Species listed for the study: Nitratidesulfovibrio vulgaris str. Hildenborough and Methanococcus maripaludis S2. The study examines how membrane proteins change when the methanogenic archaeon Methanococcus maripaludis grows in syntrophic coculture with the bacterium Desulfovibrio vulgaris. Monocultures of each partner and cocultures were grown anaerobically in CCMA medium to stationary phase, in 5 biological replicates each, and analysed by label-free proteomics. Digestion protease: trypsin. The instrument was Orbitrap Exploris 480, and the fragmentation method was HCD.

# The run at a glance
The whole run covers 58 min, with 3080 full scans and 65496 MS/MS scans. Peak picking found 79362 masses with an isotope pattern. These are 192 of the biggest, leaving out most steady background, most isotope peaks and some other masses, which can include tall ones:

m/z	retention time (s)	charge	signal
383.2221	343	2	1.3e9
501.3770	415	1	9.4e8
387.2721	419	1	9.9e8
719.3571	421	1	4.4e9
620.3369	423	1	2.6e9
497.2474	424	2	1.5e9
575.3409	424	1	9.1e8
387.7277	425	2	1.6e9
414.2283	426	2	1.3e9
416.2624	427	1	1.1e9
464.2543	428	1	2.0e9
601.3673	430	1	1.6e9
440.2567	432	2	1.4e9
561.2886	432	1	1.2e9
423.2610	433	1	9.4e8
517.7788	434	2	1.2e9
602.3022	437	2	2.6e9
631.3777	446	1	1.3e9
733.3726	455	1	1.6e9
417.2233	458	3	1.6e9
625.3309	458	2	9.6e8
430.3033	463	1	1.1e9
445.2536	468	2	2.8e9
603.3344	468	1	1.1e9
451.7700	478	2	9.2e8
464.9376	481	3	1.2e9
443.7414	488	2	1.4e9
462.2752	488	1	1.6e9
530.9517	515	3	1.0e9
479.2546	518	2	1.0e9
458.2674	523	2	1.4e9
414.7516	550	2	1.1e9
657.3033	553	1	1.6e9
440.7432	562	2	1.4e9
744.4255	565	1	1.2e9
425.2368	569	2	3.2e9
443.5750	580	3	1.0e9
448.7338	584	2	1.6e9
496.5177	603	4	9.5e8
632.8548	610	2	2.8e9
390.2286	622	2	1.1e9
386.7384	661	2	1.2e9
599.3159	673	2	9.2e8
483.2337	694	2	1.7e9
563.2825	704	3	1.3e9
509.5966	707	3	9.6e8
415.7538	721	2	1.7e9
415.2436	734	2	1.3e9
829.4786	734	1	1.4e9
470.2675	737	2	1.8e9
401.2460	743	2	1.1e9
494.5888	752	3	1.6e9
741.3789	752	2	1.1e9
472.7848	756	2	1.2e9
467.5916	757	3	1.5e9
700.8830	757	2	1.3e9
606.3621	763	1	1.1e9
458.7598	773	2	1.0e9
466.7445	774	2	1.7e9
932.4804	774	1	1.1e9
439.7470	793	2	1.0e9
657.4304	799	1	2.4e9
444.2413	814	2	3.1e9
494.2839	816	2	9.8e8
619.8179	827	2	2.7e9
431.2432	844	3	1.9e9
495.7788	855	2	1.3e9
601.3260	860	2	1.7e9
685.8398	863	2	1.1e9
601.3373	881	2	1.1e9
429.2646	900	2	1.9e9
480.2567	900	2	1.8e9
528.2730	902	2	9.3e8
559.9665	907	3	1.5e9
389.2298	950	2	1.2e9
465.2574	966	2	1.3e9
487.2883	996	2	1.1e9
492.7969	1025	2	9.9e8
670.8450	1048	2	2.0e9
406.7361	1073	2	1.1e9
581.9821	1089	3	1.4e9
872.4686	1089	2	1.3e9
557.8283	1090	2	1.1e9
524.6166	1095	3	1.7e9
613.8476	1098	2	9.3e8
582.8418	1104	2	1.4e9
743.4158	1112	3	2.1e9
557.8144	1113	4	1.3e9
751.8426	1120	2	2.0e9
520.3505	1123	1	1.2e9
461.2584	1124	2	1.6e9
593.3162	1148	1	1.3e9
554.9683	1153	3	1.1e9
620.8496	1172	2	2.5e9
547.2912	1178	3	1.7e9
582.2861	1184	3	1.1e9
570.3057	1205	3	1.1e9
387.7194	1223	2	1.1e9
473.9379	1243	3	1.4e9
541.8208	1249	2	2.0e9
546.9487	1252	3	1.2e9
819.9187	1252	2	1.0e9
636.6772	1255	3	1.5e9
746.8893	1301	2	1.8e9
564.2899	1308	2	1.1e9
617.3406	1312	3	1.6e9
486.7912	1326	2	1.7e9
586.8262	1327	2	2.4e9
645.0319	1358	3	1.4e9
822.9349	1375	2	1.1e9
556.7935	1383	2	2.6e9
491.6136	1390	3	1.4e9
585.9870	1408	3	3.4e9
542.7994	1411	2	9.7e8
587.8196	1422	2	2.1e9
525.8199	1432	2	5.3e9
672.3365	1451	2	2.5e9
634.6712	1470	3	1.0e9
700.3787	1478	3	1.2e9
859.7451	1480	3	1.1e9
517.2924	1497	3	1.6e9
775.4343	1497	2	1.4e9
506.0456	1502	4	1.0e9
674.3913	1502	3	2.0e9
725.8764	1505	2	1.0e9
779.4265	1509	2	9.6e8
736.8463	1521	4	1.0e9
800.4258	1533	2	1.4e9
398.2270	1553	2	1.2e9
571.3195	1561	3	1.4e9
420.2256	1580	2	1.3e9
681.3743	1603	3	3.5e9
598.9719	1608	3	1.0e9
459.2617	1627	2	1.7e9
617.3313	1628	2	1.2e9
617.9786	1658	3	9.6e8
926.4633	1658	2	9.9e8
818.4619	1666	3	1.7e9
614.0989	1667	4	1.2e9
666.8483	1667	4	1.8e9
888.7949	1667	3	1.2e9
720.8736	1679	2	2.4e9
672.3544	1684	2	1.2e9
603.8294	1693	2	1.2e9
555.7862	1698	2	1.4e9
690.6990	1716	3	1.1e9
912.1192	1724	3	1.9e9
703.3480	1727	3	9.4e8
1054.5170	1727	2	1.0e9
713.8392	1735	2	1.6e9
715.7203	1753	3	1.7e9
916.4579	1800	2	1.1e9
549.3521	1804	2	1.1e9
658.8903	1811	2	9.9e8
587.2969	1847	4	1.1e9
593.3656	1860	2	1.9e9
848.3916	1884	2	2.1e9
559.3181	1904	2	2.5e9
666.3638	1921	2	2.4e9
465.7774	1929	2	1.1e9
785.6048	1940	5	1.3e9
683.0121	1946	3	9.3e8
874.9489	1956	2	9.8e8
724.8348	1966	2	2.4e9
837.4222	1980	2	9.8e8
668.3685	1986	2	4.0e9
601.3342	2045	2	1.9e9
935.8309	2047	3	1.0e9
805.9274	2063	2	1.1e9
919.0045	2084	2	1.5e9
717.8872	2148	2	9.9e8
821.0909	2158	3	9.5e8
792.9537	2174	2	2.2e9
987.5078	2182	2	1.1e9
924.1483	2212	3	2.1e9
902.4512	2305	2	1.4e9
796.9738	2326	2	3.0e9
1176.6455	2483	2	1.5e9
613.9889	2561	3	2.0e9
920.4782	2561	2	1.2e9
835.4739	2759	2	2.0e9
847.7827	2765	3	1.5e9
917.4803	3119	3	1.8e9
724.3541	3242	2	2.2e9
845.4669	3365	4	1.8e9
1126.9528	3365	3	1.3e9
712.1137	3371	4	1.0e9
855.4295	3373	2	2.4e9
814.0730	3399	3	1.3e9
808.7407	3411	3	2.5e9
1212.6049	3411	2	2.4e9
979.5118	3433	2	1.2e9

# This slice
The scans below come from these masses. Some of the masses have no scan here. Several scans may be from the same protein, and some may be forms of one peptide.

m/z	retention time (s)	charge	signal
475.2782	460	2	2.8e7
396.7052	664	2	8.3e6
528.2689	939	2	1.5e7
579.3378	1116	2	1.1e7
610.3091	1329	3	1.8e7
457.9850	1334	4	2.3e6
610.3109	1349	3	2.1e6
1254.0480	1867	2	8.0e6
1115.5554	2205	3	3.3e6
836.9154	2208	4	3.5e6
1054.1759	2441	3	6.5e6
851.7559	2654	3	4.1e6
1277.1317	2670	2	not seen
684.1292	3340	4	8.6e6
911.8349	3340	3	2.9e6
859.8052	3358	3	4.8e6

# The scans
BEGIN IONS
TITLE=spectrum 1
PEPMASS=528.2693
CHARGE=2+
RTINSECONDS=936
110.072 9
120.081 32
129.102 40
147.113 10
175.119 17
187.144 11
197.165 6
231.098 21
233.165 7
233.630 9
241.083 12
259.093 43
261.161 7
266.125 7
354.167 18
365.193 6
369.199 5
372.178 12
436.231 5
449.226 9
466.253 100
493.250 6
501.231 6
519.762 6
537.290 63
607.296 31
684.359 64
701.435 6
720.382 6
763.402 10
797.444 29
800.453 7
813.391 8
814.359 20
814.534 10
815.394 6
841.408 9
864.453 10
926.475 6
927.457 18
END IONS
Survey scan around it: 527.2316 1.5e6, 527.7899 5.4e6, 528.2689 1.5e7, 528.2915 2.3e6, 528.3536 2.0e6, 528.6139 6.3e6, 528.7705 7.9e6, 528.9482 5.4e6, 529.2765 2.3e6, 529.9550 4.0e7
Ranked matches:
* EELFAPGHR (0.99)
From: Pyruvate oxidoreductase (Synthase) subunit beta (porB, Q6LX48)
What each peak is: 175.12 = y1 +R, 369.20 = y3 +GH, 466.25 = y4 +P, 233.63 = y4^2, 537.29 = y5 +A, 684.36 = y6 +F, 797.44 = y7 +L, 259.09 = b2 +EE, 372.18 = b3 +L, 449.23 = y4-NH3, 241.08 = b2-H2O, 354.17 = b3-H2O, 501.23 = b4-H2O, 231.10 = a2, 233.17 = internal-LF-CO, 261.16 = internal-LF, 110.07 = H immonium, 120.08 = F immonium
Another precursor seems to contribute: HQVAGNITM(+15.99)EQIVK, 3+, precursor 528.61. Ions: 147.11 = y1, 266.13 = b2, 365.19 = b3, 436.23 = b4, 493.25 = b5, 607.30 = b6, 720.38 = b7, 763.40 = y6, 864.45 = y7

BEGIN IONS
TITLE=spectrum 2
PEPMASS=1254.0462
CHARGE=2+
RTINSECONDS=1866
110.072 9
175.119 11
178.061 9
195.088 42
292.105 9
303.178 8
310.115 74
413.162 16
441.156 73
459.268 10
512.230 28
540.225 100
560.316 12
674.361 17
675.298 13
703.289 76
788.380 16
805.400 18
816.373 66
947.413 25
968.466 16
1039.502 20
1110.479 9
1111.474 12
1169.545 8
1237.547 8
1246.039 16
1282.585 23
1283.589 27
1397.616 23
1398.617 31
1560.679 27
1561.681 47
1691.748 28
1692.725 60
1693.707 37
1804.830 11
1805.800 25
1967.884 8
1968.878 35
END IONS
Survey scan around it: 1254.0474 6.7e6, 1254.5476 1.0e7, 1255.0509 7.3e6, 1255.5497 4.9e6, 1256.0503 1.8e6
Ranked matches:
* GHDMVYIMYDNEAYMNTGVQR (0.99)
From: Pyruvate oxidoreductase (Synthase) subunit beta (porB, Q6LX48)
What each peak is: 175.12 = y1 +R, 303.18 = y2 +Q, 459.27 = y4 +GV, 560.32 = y5 +T, 674.36 = y6 +N, 805.40 = y7 +M, 968.47 = y8 +Y, 1039.50 = y9 +A, 1282.59 = y11 +NE, 1397.62 = y12 +D, 1560.68 = y13 +Y, 1967.88 = y16 +YIM, 195.09 = b2 +GH, 310.12 = b3 +D, 441.16 = b4 +M, 540.23 = b5 +V, 703.29 = b6 +Y, 816.37 = b7 +I, 947.41 = b8 +M, 1110.48 = b9 +Y, 788.38 = y7-NH3, 292.11 = b3-H2O, 413.16 = a4, 512.23 = a5, 675.30 = a6, 110.07 = H immonium, 1111.47 = b9 isotope, 1283.59 = y11 isotope, 1398.62 = y12 isotope, 1561.68 = y13 isotope

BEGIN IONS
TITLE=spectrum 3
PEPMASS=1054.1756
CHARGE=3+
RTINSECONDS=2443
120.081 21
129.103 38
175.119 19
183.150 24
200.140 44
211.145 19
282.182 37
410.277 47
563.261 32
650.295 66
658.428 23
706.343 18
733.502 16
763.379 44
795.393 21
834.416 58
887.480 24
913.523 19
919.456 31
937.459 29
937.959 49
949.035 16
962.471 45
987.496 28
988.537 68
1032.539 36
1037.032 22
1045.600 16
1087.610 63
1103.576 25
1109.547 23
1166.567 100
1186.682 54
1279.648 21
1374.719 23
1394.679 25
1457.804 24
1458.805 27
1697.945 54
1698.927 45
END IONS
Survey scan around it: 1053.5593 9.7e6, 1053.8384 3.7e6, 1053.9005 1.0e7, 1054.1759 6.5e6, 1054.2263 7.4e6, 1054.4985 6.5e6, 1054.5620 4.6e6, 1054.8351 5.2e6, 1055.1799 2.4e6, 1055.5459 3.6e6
Ranked matches:
* YGEEKVNVIAFGGDGGTADIGFQALSGAMER isolated at M+1 (0.90)
From: Pyruvate oxidoreductase (Synthase) subunit beta (porB, Q6LX48)
What each peak is: 175.12 = y1 +R, 563.26 = y5, 650.30 = y6 +S, 763.38 = y7 +L, 834.42 = y8 +A, 962.47 = y9 +Q, 1109.55 = y10 +F, 1166.57 = y11 +G, 1279.65 = y12 +I, 1394.68 = y13 +D, 706.34 = b6, 919.46 = b8 +NV, 1032.54 = b9 +I, 1103.58 = b10 +A, 120.08 = F immonium

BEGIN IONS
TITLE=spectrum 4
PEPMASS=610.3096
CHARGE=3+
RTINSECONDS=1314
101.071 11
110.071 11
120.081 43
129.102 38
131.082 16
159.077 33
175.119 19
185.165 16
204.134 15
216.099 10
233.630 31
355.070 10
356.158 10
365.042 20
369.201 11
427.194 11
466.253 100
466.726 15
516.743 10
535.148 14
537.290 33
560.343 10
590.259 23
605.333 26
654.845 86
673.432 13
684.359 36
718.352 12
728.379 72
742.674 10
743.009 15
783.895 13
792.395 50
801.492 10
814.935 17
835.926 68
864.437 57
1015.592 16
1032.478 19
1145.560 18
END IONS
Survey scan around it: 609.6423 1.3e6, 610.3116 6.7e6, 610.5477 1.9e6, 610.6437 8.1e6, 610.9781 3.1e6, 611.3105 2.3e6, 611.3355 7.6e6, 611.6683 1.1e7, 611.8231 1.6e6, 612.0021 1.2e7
Compared with scan 1, this peptide measures about 773.38 Da heavier. The peaks in common include scan 1's y1, y3, y4, y4^2, y5 and y6. Shifted by that mass: that scan's b2 to 1032.48 (b9 here), b3 to 1145.56 (b10 here).
Ranked matches:
* TGSQFPREELFAPGHR (0.99)
From: Pyruvate oxidoreductase (Synthase) subunit beta (porB, Q6LX48)
What each peak is: 175.12 = y1 +R, 369.20 = y3 +GH, 466.25 = y4 +P, 233.63 = y4^2, 537.29 = y5 +A, 684.36 = y6 +F, 654.85 = y11^2, 728.38 = y12^2 +F, 835.93 = y14^2 +SQ, 864.44 = y15^2 +G, 159.08 = b2 +TG, 1032.48 = b9, 516.74 = b9^2, 1145.56 = b10 +L, 783.90 = y13-NH3^2, 356.16 = b4-H2O, 131.08 = a2, 216.10 = internal-SQ, 101.07 = Q immonium, 110.07 = H immonium, 120.08 = F immonium

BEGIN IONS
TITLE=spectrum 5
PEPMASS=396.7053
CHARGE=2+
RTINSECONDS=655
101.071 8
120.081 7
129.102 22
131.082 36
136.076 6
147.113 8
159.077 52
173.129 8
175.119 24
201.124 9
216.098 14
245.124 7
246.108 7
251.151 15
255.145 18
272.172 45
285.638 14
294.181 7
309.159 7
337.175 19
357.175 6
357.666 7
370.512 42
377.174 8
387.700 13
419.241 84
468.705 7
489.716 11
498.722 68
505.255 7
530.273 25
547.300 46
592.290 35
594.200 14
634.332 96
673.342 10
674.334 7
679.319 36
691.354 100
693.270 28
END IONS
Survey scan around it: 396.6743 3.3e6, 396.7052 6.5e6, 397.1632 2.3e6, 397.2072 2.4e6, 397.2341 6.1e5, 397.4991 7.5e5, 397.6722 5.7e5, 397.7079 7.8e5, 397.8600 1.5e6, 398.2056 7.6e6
Ranked matches:
* TGSQFPR (0.99)
From: Pyruvate oxidoreductase (Synthase) subunit beta (porB, Q6LX48)
What each peak is: 175.12 = y1 +R, 272.17 = y2 +P, 419.24 = y3 +F, 547.30 = y4 +Q, 634.33 = y5 +S, 691.35 = y6 +G, 159.08 = b2 +TG, 246.11 = b3 +S, 255.15 = y2-NH3, 530.27 = y4-NH3, 309.16 = y5-NH3^2, 673.34 = y6-H2O, 674.33 = y6-NH3, 337.18 = y6-H2O^2, 131.08 = a2, 387.70 = prec-H2O^2, 216.10 = internal-SQ, 101.07 = Q immonium, 120.08 = F immonium

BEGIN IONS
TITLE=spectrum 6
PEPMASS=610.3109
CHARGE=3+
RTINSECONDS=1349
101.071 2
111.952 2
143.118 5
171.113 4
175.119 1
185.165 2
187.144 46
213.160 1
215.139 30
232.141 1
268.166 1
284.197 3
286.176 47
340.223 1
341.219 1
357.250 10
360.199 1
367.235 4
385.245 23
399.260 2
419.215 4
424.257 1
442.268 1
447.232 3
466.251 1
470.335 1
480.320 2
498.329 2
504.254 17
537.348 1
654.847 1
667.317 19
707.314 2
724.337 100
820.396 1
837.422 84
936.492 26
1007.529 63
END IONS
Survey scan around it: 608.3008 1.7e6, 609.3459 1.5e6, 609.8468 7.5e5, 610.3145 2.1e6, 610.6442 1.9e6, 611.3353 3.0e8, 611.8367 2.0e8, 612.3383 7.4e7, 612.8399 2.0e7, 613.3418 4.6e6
The same precursor as scan 4. The peaks in common include scan 4's y1, y4 and y11^2.
Ranked matches:
* TGSQFPREELFAPGHR (0.60)
* anything else (0.40)
From: Pyruvate oxidoreductase (Synthase) subunit beta (porB, Q6LX48), if the peptide is right
What each peak is: 175.12 = y1 +R, 466.25 = y4 +PGH, 654.85 = y11^2, 101.07 = Q immonium

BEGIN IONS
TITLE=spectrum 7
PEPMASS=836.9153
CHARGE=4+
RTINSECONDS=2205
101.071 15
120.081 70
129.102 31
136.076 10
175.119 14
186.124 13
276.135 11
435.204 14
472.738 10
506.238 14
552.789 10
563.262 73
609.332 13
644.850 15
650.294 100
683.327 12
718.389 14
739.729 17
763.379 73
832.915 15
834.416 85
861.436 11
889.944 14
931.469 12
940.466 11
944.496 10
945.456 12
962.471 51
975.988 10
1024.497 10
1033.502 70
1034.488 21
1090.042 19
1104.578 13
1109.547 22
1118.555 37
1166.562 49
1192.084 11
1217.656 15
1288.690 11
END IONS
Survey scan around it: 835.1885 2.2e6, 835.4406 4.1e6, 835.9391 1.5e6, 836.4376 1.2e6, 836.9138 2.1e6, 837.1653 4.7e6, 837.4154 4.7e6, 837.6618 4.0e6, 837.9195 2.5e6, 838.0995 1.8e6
Ranked matches:
* GKYGEEKVNVIAFGGDGGTADIGFQALSGAMER (0.99)
From: Pyruvate oxidoreductase (Synthase) subunit beta (porB, Q6LX48)
What each peak is: 175.12 = y1 +R, 435.20 = y3 +ME, 506.24 = y4 +A, 563.26 = y5 +G, 650.29 = y6 +S, 763.38 = y7 +L, 834.42 = y8 +A, 962.47 = y9 +Q, 1109.55 = y10 +F, 1166.56 = y11 +G, 186.12 = b2 +GK, 1104.58 = b10, 552.79 = b10^2, 1217.66 = b11 +I, 609.33 = b11^2, 1288.69 = b12 +A, 644.85 = b12^2, 718.39 = b13^2 +F, 832.92 = b16^2 +GGD, 861.44 = b17^2 +G, 889.94 = b18^2 +G, 940.47 = b19^2 +T, 975.99 = b20^2 +A, 1033.50 = b21^2 +D, 1090.04 = b22^2 +I, 1118.56 = b23^2 +G, 1192.08 = b24^2 +F, 945.46 = y9-NH3, 472.74 = y9-H2O^2, 931.47 = b19-H2O^2, 1024.50 = b21-H2O^2, 276.14 = internal-FQ, 101.07 = Q immonium, 120.08 = F immonium, 136.08 = Y immonium

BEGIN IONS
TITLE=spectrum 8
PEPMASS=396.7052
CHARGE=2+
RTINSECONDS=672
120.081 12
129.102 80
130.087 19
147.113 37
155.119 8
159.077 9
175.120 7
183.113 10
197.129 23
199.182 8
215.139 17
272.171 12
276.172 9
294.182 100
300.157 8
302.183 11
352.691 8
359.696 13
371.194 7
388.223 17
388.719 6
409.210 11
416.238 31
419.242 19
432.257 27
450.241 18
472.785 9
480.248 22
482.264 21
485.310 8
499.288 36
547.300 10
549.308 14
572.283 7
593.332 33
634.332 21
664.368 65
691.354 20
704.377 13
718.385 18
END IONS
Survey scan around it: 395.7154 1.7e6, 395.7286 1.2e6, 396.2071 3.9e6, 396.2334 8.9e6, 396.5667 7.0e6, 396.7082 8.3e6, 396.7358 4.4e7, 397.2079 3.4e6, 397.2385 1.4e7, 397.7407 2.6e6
Same precursor as scan 5 and at about the same time. The peaks in common include scan 5's b2, y1, y2, y3, y4, y5 and y6.
Ranked matches:
* TGSQFPR (0.90)
From: Pyruvate oxidoreductase (Synthase) subunit beta (porB, Q6LX48)
What each peak is: 175.12 = y1 +R, 272.17 = y2 +P, 419.24 = y3 +F, 547.30 = y4 +Q, 634.33 = y5 +S, 691.35 = y6 +G, 159.08 = b2 +TG, 120.08 = F immonium
Another precursor seems to contribute: KAIADFK, 2+, precursor 396.74. Ions: 147.11 = y1, 294.18 = y2, 409.21 = y3, 480.25 = y4, 499.29 = b5, 593.33 = y5, 664.37 = y6

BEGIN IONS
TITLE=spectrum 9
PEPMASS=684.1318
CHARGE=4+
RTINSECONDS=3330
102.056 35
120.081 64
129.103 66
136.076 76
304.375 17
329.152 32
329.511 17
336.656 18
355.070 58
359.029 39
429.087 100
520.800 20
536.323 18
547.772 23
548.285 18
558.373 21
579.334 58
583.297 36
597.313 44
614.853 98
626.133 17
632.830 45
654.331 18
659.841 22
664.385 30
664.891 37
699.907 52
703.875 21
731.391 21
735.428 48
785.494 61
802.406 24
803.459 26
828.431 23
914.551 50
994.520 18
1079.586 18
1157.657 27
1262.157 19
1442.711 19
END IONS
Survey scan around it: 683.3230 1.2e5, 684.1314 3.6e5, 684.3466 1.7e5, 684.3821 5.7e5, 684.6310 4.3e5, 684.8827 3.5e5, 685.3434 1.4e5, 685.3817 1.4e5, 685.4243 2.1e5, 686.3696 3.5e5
Ranked matches:
* VPWIHVAFENAAAVASGVEGAVAALKR (0.90)
From: Pyruvate oxidoreductase (Synthase) subunit beta (porB, Q6LX48)
What each peak is: 558.37 = y5, 785.49 = y8 +GAV, 914.55 = y9 +E, 1157.66 = y12 +SGV, 579.33 = y12^2, 614.85 = y13^2 +A, 664.39 = y14^2 +V, 699.91 = y15^2 +A, 735.43 = y16^2 +A, 803.46 = b7, 1079.59 = b9 +FE, 597.31 = b10^2 +N, 632.83 = b11^2 +A, 703.88 = b13^2 +AA, 659.84 = b12-NH3^2, 994.52 = b20-H2O^2, 102.06 = E immonium, 120.08 = F immonium, 664.89 = y14^2 isotope

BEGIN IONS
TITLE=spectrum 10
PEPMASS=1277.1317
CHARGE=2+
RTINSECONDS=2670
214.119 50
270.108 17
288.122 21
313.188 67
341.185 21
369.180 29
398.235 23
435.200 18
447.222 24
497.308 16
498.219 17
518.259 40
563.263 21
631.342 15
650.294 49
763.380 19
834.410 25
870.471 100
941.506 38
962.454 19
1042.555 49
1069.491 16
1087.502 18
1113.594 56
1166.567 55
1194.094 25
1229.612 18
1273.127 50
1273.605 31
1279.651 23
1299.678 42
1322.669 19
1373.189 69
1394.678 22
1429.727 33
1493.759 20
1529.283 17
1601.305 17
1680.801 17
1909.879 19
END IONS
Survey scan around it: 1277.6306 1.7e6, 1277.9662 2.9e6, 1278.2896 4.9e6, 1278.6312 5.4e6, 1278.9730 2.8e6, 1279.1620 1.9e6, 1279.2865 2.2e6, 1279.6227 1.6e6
Compared with scan 7, this peptide measures about 791.38 Da lighter. The peaks in common include scan 7's y3, y5, y6, y7, y8 and y11. Shifted by that mass: scan 7's b10 to 313.19 (b3 here), b12 to 497.31 (b5 here).
Ranked matches:
* VNVIAFGGDGGTADIGFQALSGAMER (0.99)
From: Pyruvate oxidoreductase (Synthase) subunit beta (porB, Q6LX48)
What each peak is: 435.20 = y3 +MER, 563.26 = y5 +GA, 650.29 = y6 +S, 763.38 = y7 +L, 834.41 = y8 +A, 1166.57 = y11 +GFQ, 1279.65 = y12 +I, 1394.68 = y13 +D, 1680.80 = y17, 1909.88 = y20 +GGD, 214.12 = b2 +VN, 313.19 = b3 +V, 497.31 = b5 +IA
Another precursor seems to contribute: EGTVEDGSAQITVSASAESDEIKDLWATAPAAIAGQDK, 3+, precursor 1277.96. Ions: 288.12 = b3, 447.22 = y4, 518.26 = y5, 631.34 = y6, 870.47 = y9, 941.51 = y10, 1042.56 = y11, 1113.59 = y12, 1299.68 = y13

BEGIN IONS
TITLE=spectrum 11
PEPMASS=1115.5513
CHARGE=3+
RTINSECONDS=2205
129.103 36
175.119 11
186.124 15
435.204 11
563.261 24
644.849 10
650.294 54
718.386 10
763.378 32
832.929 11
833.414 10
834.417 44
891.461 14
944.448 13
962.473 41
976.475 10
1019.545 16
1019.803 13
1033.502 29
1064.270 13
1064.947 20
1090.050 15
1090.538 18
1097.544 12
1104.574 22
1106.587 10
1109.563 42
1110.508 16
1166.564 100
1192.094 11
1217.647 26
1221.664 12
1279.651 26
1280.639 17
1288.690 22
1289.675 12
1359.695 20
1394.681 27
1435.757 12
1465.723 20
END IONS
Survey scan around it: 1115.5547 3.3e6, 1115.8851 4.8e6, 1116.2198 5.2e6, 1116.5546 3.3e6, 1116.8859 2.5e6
The same neutral mass as scan 7, at another charge and at about the same time. Recurring here: that scan's y1, y3, y5, y6, y7, y8, y9 and y11.
Ranked matches:
* GKYGEEKVNVIAFGGDGGTADIGFQALSGAMER (0.99)
From: Pyruvate oxidoreductase (Synthase) subunit beta (porB, Q6LX48)
What each peak is: 175.12 = y1 +R, 435.20 = y3 +ME, 563.26 = y5 +GA, 650.29 = y6 +S, 763.38 = y7 +L, 834.42 = y8 +A, 962.47 = y9 +Q, 1166.56 = y11 +GF, 1279.65 = y12 +I, 1394.68 = y13 +D, 1465.72 = y14 +A, 186.12 = b2 +GK, 891.46 = b8, 1104.57 = b10 +NV, 1217.65 = b11 +I, 1288.69 = b12 +A, 644.85 = b12^2, 1435.76 = b13 +F, 718.39 = b13^2, 832.93 = b16^2 +GGD, 1033.50 = b21^2, 1090.05 = b22^2 +I, 1192.09 = b24^2 +GF

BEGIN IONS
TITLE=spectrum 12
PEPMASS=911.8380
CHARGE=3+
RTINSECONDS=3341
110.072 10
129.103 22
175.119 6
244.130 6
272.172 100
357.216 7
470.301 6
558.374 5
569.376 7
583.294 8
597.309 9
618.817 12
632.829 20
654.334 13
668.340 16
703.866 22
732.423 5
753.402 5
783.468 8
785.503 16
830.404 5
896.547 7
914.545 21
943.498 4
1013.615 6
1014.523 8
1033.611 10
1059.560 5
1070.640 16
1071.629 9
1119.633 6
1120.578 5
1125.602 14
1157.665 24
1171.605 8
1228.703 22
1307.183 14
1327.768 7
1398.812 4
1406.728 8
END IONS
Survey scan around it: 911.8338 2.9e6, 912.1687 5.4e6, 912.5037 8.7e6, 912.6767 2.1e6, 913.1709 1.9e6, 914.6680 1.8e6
The same neutral mass as scan 9, in a different charge state and at about the same time. The peaks in common include that scan's b10^2, b11^2, b13^2, y5, y8, y9 and y12.
Ranked matches:
* VPWIHVAFENAAAVASGVEGAVAALKR (0.99)
From: Pyruvate oxidoreductase (Synthase) subunit beta (porB, Q6LX48)
What each peak is: 175.12 = y1 +R, 558.37 = y5, 785.50 = y8 +GAV, 914.55 = y9 +E, 1013.62 = y10 +V, 1070.64 = y11 +G, 1157.67 = y12 +S, 1228.70 = y13 +A, 1327.77 = y14 +V, 1398.81 = y15 +A, 732.42 = b6, 597.31 = b10^2, 632.83 = b11^2 +A, 1406.73 = b13 +AA, 703.87 = b13^2, 753.40 = b14^2 +V, 110.07 = H immonium
Another precursor seems to contribute: KDILVVDLHPVEDEINKLAQYAKALENSLDPR, 4+, precursor 912.25. Ions: 244.13 = b2, 272.17 = y2, 357.22 = b3, 470.30 = b4, 783.47 = b7, 830.40 = y7, 896.55 = b8, 1014.52 = y9, 1033.61 = b9

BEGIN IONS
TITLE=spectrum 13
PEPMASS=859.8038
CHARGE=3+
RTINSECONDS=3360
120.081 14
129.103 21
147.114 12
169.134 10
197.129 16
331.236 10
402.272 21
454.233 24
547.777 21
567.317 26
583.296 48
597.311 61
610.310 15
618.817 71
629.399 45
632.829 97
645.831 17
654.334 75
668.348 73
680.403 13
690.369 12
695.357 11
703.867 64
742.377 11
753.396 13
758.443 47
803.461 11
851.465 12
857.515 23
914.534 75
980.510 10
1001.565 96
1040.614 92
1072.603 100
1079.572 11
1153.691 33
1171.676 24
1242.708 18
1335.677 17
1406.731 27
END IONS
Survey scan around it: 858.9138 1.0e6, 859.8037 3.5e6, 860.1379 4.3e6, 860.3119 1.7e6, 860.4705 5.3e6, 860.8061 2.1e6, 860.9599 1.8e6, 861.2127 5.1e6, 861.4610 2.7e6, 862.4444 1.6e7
Against scan 12, the neutral mass is about 156.10 Da lighter. Shared peaks include that scan's b10^2, b11^2, b13, b13^2 and b14^2. Moved by the same mass: scan 12's y5 to 402.27 (y4 here), y8 to 629.40 (y7 here), y9 to 758.44 (y8 here), y10 to 857.52 (y9 here), y11 to 914.53 (y10 here).
Ranked matches:
* VPWIHVAFENAAAVASGVEGAVAALK (0.99)
From: Pyruvate oxidoreductase (Synthase) subunit beta (porB, Q6LX48)
What each peak is: 147.11 = y1 +K, 331.24 = y3 +AL, 402.27 = y4 +A, 629.40 = y7 +GAV, 758.44 = y8 +E, 857.52 = y9 +V, 914.53 = y10 +G, 1001.57 = y11 +S, 1072.60 = y12 +A, 1171.68 = y13 +V, 1242.71 = y14 +A, 197.13 = b2 +VP, 803.46 = b7, 1079.57 = b9 +FE, 597.31 = b10^2 +N, 632.83 = b11^2 +A, 1335.68 = b12 +A, 668.35 = b12^2, 1406.73 = b13 +A, 703.87 = b13^2, 753.40 = b14^2 +V, 129.10 = y1-H2O, 695.36 = b13-NH3^2, 169.13 = a2, 120.08 = F immonium
Another precursor seems to contribute: PLNEIIPVIENLISR, 2+, precursor 860.51. Ions: 454.23 = b4, 567.32 = b5, 680.40 = b6, 1040.61 = y9, 1153.69 = y10

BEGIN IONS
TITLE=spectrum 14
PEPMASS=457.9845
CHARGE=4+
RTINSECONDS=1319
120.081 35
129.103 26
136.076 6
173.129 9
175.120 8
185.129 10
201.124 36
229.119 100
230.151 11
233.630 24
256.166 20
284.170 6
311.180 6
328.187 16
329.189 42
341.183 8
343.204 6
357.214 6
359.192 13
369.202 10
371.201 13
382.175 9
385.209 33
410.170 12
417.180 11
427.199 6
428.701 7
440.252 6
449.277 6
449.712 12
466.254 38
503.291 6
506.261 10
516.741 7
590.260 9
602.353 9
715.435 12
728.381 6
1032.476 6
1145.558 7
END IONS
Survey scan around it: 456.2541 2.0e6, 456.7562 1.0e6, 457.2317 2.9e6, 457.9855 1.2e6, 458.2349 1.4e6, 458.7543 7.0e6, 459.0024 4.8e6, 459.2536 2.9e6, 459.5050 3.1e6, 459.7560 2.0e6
Same neutral mass as scan 4, at another charge and at about the same time. Recurring here: scan 4's b9, b9^2, b10, y1, y3, y4, y4^2 and y12^2.
Ranked matches:
* TGSQFPREELFAPGHR (0.90)
From: Pyruvate oxidoreductase (Synthase) subunit beta (porB, Q6LX48)
What each peak is: 175.12 = y1 +R, 369.20 = y3 +GH, 466.25 = y4 +P, 233.63 = y4^2, 728.38 = y12^2, 1032.48 = b9, 516.74 = b9^2, 1145.56 = b10 +L, 120.08 = F immonium

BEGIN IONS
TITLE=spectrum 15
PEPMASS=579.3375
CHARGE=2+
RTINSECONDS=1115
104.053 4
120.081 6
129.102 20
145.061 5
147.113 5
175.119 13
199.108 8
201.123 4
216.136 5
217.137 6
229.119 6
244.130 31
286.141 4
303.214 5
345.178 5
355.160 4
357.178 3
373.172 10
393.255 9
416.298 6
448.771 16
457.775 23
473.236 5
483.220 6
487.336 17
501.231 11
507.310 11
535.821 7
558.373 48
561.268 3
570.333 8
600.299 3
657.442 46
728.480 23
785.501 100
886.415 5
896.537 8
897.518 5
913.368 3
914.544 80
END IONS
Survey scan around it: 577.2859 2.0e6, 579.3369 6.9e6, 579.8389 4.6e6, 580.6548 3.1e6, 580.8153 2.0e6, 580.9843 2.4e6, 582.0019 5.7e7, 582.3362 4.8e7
Against scan 12, this peptide measures about 1575.83 Da lighter. Recurring here: scan 12's y1, y5, y8 and y9.
Ranked matches:
* SGVEGAVAALKR (0.99)
From: Pyruvate oxidoreductase (Synthase) subunit beta (porB, Q6LX48)
What each peak is: 175.12 = y1 +R, 303.21 = y2 +K, 416.30 = y3 +L, 487.34 = y4 +A, 558.37 = y5 +A, 657.44 = y6 +V, 728.48 = y7 +A, 785.50 = y8 +G, 393.26 = y8^2, 914.54 = y9 +E, 457.78 = y9^2, 507.31 = y10^2 +V, 535.82 = y11^2 +G, 145.06 = b2 +SG, 244.13 = b3 +V, 373.17 = b4 +E, 501.23 = b6 +GA, 600.30 = b7 +V, 896.54 = y9-H2O, 897.52 = y9-NH3, 448.77 = y9-H2O^2, 355.16 = b4-H2O, 483.22 = b6-H2O, 216.14 = a3, 345.18 = a4, 473.24 = a6, 570.33 = prec-H2O^2, 201.12 = internal-VE-CO, 229.12 = internal-VE, 286.14 = internal-GVE, 357.18 = internal-VEGA

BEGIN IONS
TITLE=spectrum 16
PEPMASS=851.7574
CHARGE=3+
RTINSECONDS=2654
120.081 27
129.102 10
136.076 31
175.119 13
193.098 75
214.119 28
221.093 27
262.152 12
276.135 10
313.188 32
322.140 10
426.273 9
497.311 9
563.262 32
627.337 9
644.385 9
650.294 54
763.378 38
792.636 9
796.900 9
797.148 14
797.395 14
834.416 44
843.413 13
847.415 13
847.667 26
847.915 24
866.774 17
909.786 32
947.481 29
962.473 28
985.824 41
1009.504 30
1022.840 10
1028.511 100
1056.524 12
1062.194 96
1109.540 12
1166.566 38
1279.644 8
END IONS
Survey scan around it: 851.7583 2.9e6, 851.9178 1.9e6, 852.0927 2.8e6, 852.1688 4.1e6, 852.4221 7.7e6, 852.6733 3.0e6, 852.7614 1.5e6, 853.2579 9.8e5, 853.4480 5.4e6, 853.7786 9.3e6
The same neutral mass as scan 10, at another charge and at about the same time. The peaks in common include scan 10's b3, b5, y5, y6, y7, y8, y11 and y12.
Ranked matches:
* VNVIAFGGDGGTADIGFQALSGAMER (0.99)
From: Pyruvate oxidoreductase (Synthase) subunit beta (porB, Q6LX48)
What each peak is: 175.12 = y1 +R, 563.26 = y5, 650.29 = y6 +S, 763.38 = y7 +L, 834.42 = y8 +A, 962.47 = y9 +Q, 1109.54 = y10 +F, 1166.57 = y11 +G, 1279.64 = y12 +I, 214.12 = b2 +VN, 313.19 = b3 +V, 426.27 = b4 +I, 497.31 = b5 +A, 276.14 = internal-AFG, 120.08 = F immonium

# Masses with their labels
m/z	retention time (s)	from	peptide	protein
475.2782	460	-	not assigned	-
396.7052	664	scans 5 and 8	TGSQFPR	porB
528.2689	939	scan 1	EELFAPGHR	porB
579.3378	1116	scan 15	SGVEGAVAALKR	porB
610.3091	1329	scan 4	TGSQFPREELFAPGHR	porB
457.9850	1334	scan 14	TGSQFPREELFAPGHR	porB
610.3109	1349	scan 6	TGSQFPREELFAPGHR (uncertain)	porB, if the peptide is right
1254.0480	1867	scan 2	GHDMVYIMYDNEAYMNTGVQR	porB
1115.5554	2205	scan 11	GKYGEEKVNVIAFGGDGGTADIGFQALSGAMER	porB
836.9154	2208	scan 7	GKYGEEKVNVIAFGGDGGTADIGFQALSGAMER	porB
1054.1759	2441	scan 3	YGEEKVNVIAFGGDGGTADIGFQALSGAMER isolated at M+1	porB
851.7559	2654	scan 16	VNVIAFGGDGGTADIGFQALSGAMER	porB
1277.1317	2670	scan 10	VNVIAFGGDGGTADIGFQALSGAMER	porB
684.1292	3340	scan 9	VPWIHVAFENAAAVASGVEGAVAALKR	porB
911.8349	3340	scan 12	VPWIHVAFENAAAVASGVEGAVAALKR	porB
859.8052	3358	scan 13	VPWIHVAFENAAAVASGVEGAVAALK	porB

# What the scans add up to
- Scans 1, 2, 3, 4, 5, 7, 8, 9, 10, 11, 12, 13, 14, 15 and 16: 10 peptides of Pyruvate oxidoreductase (Synthase) subunit beta (porB, Q6LX48). These scans cover residues 2-17, 62-88 and 91-144 of its 298 residues. Scan 6 may belong here too.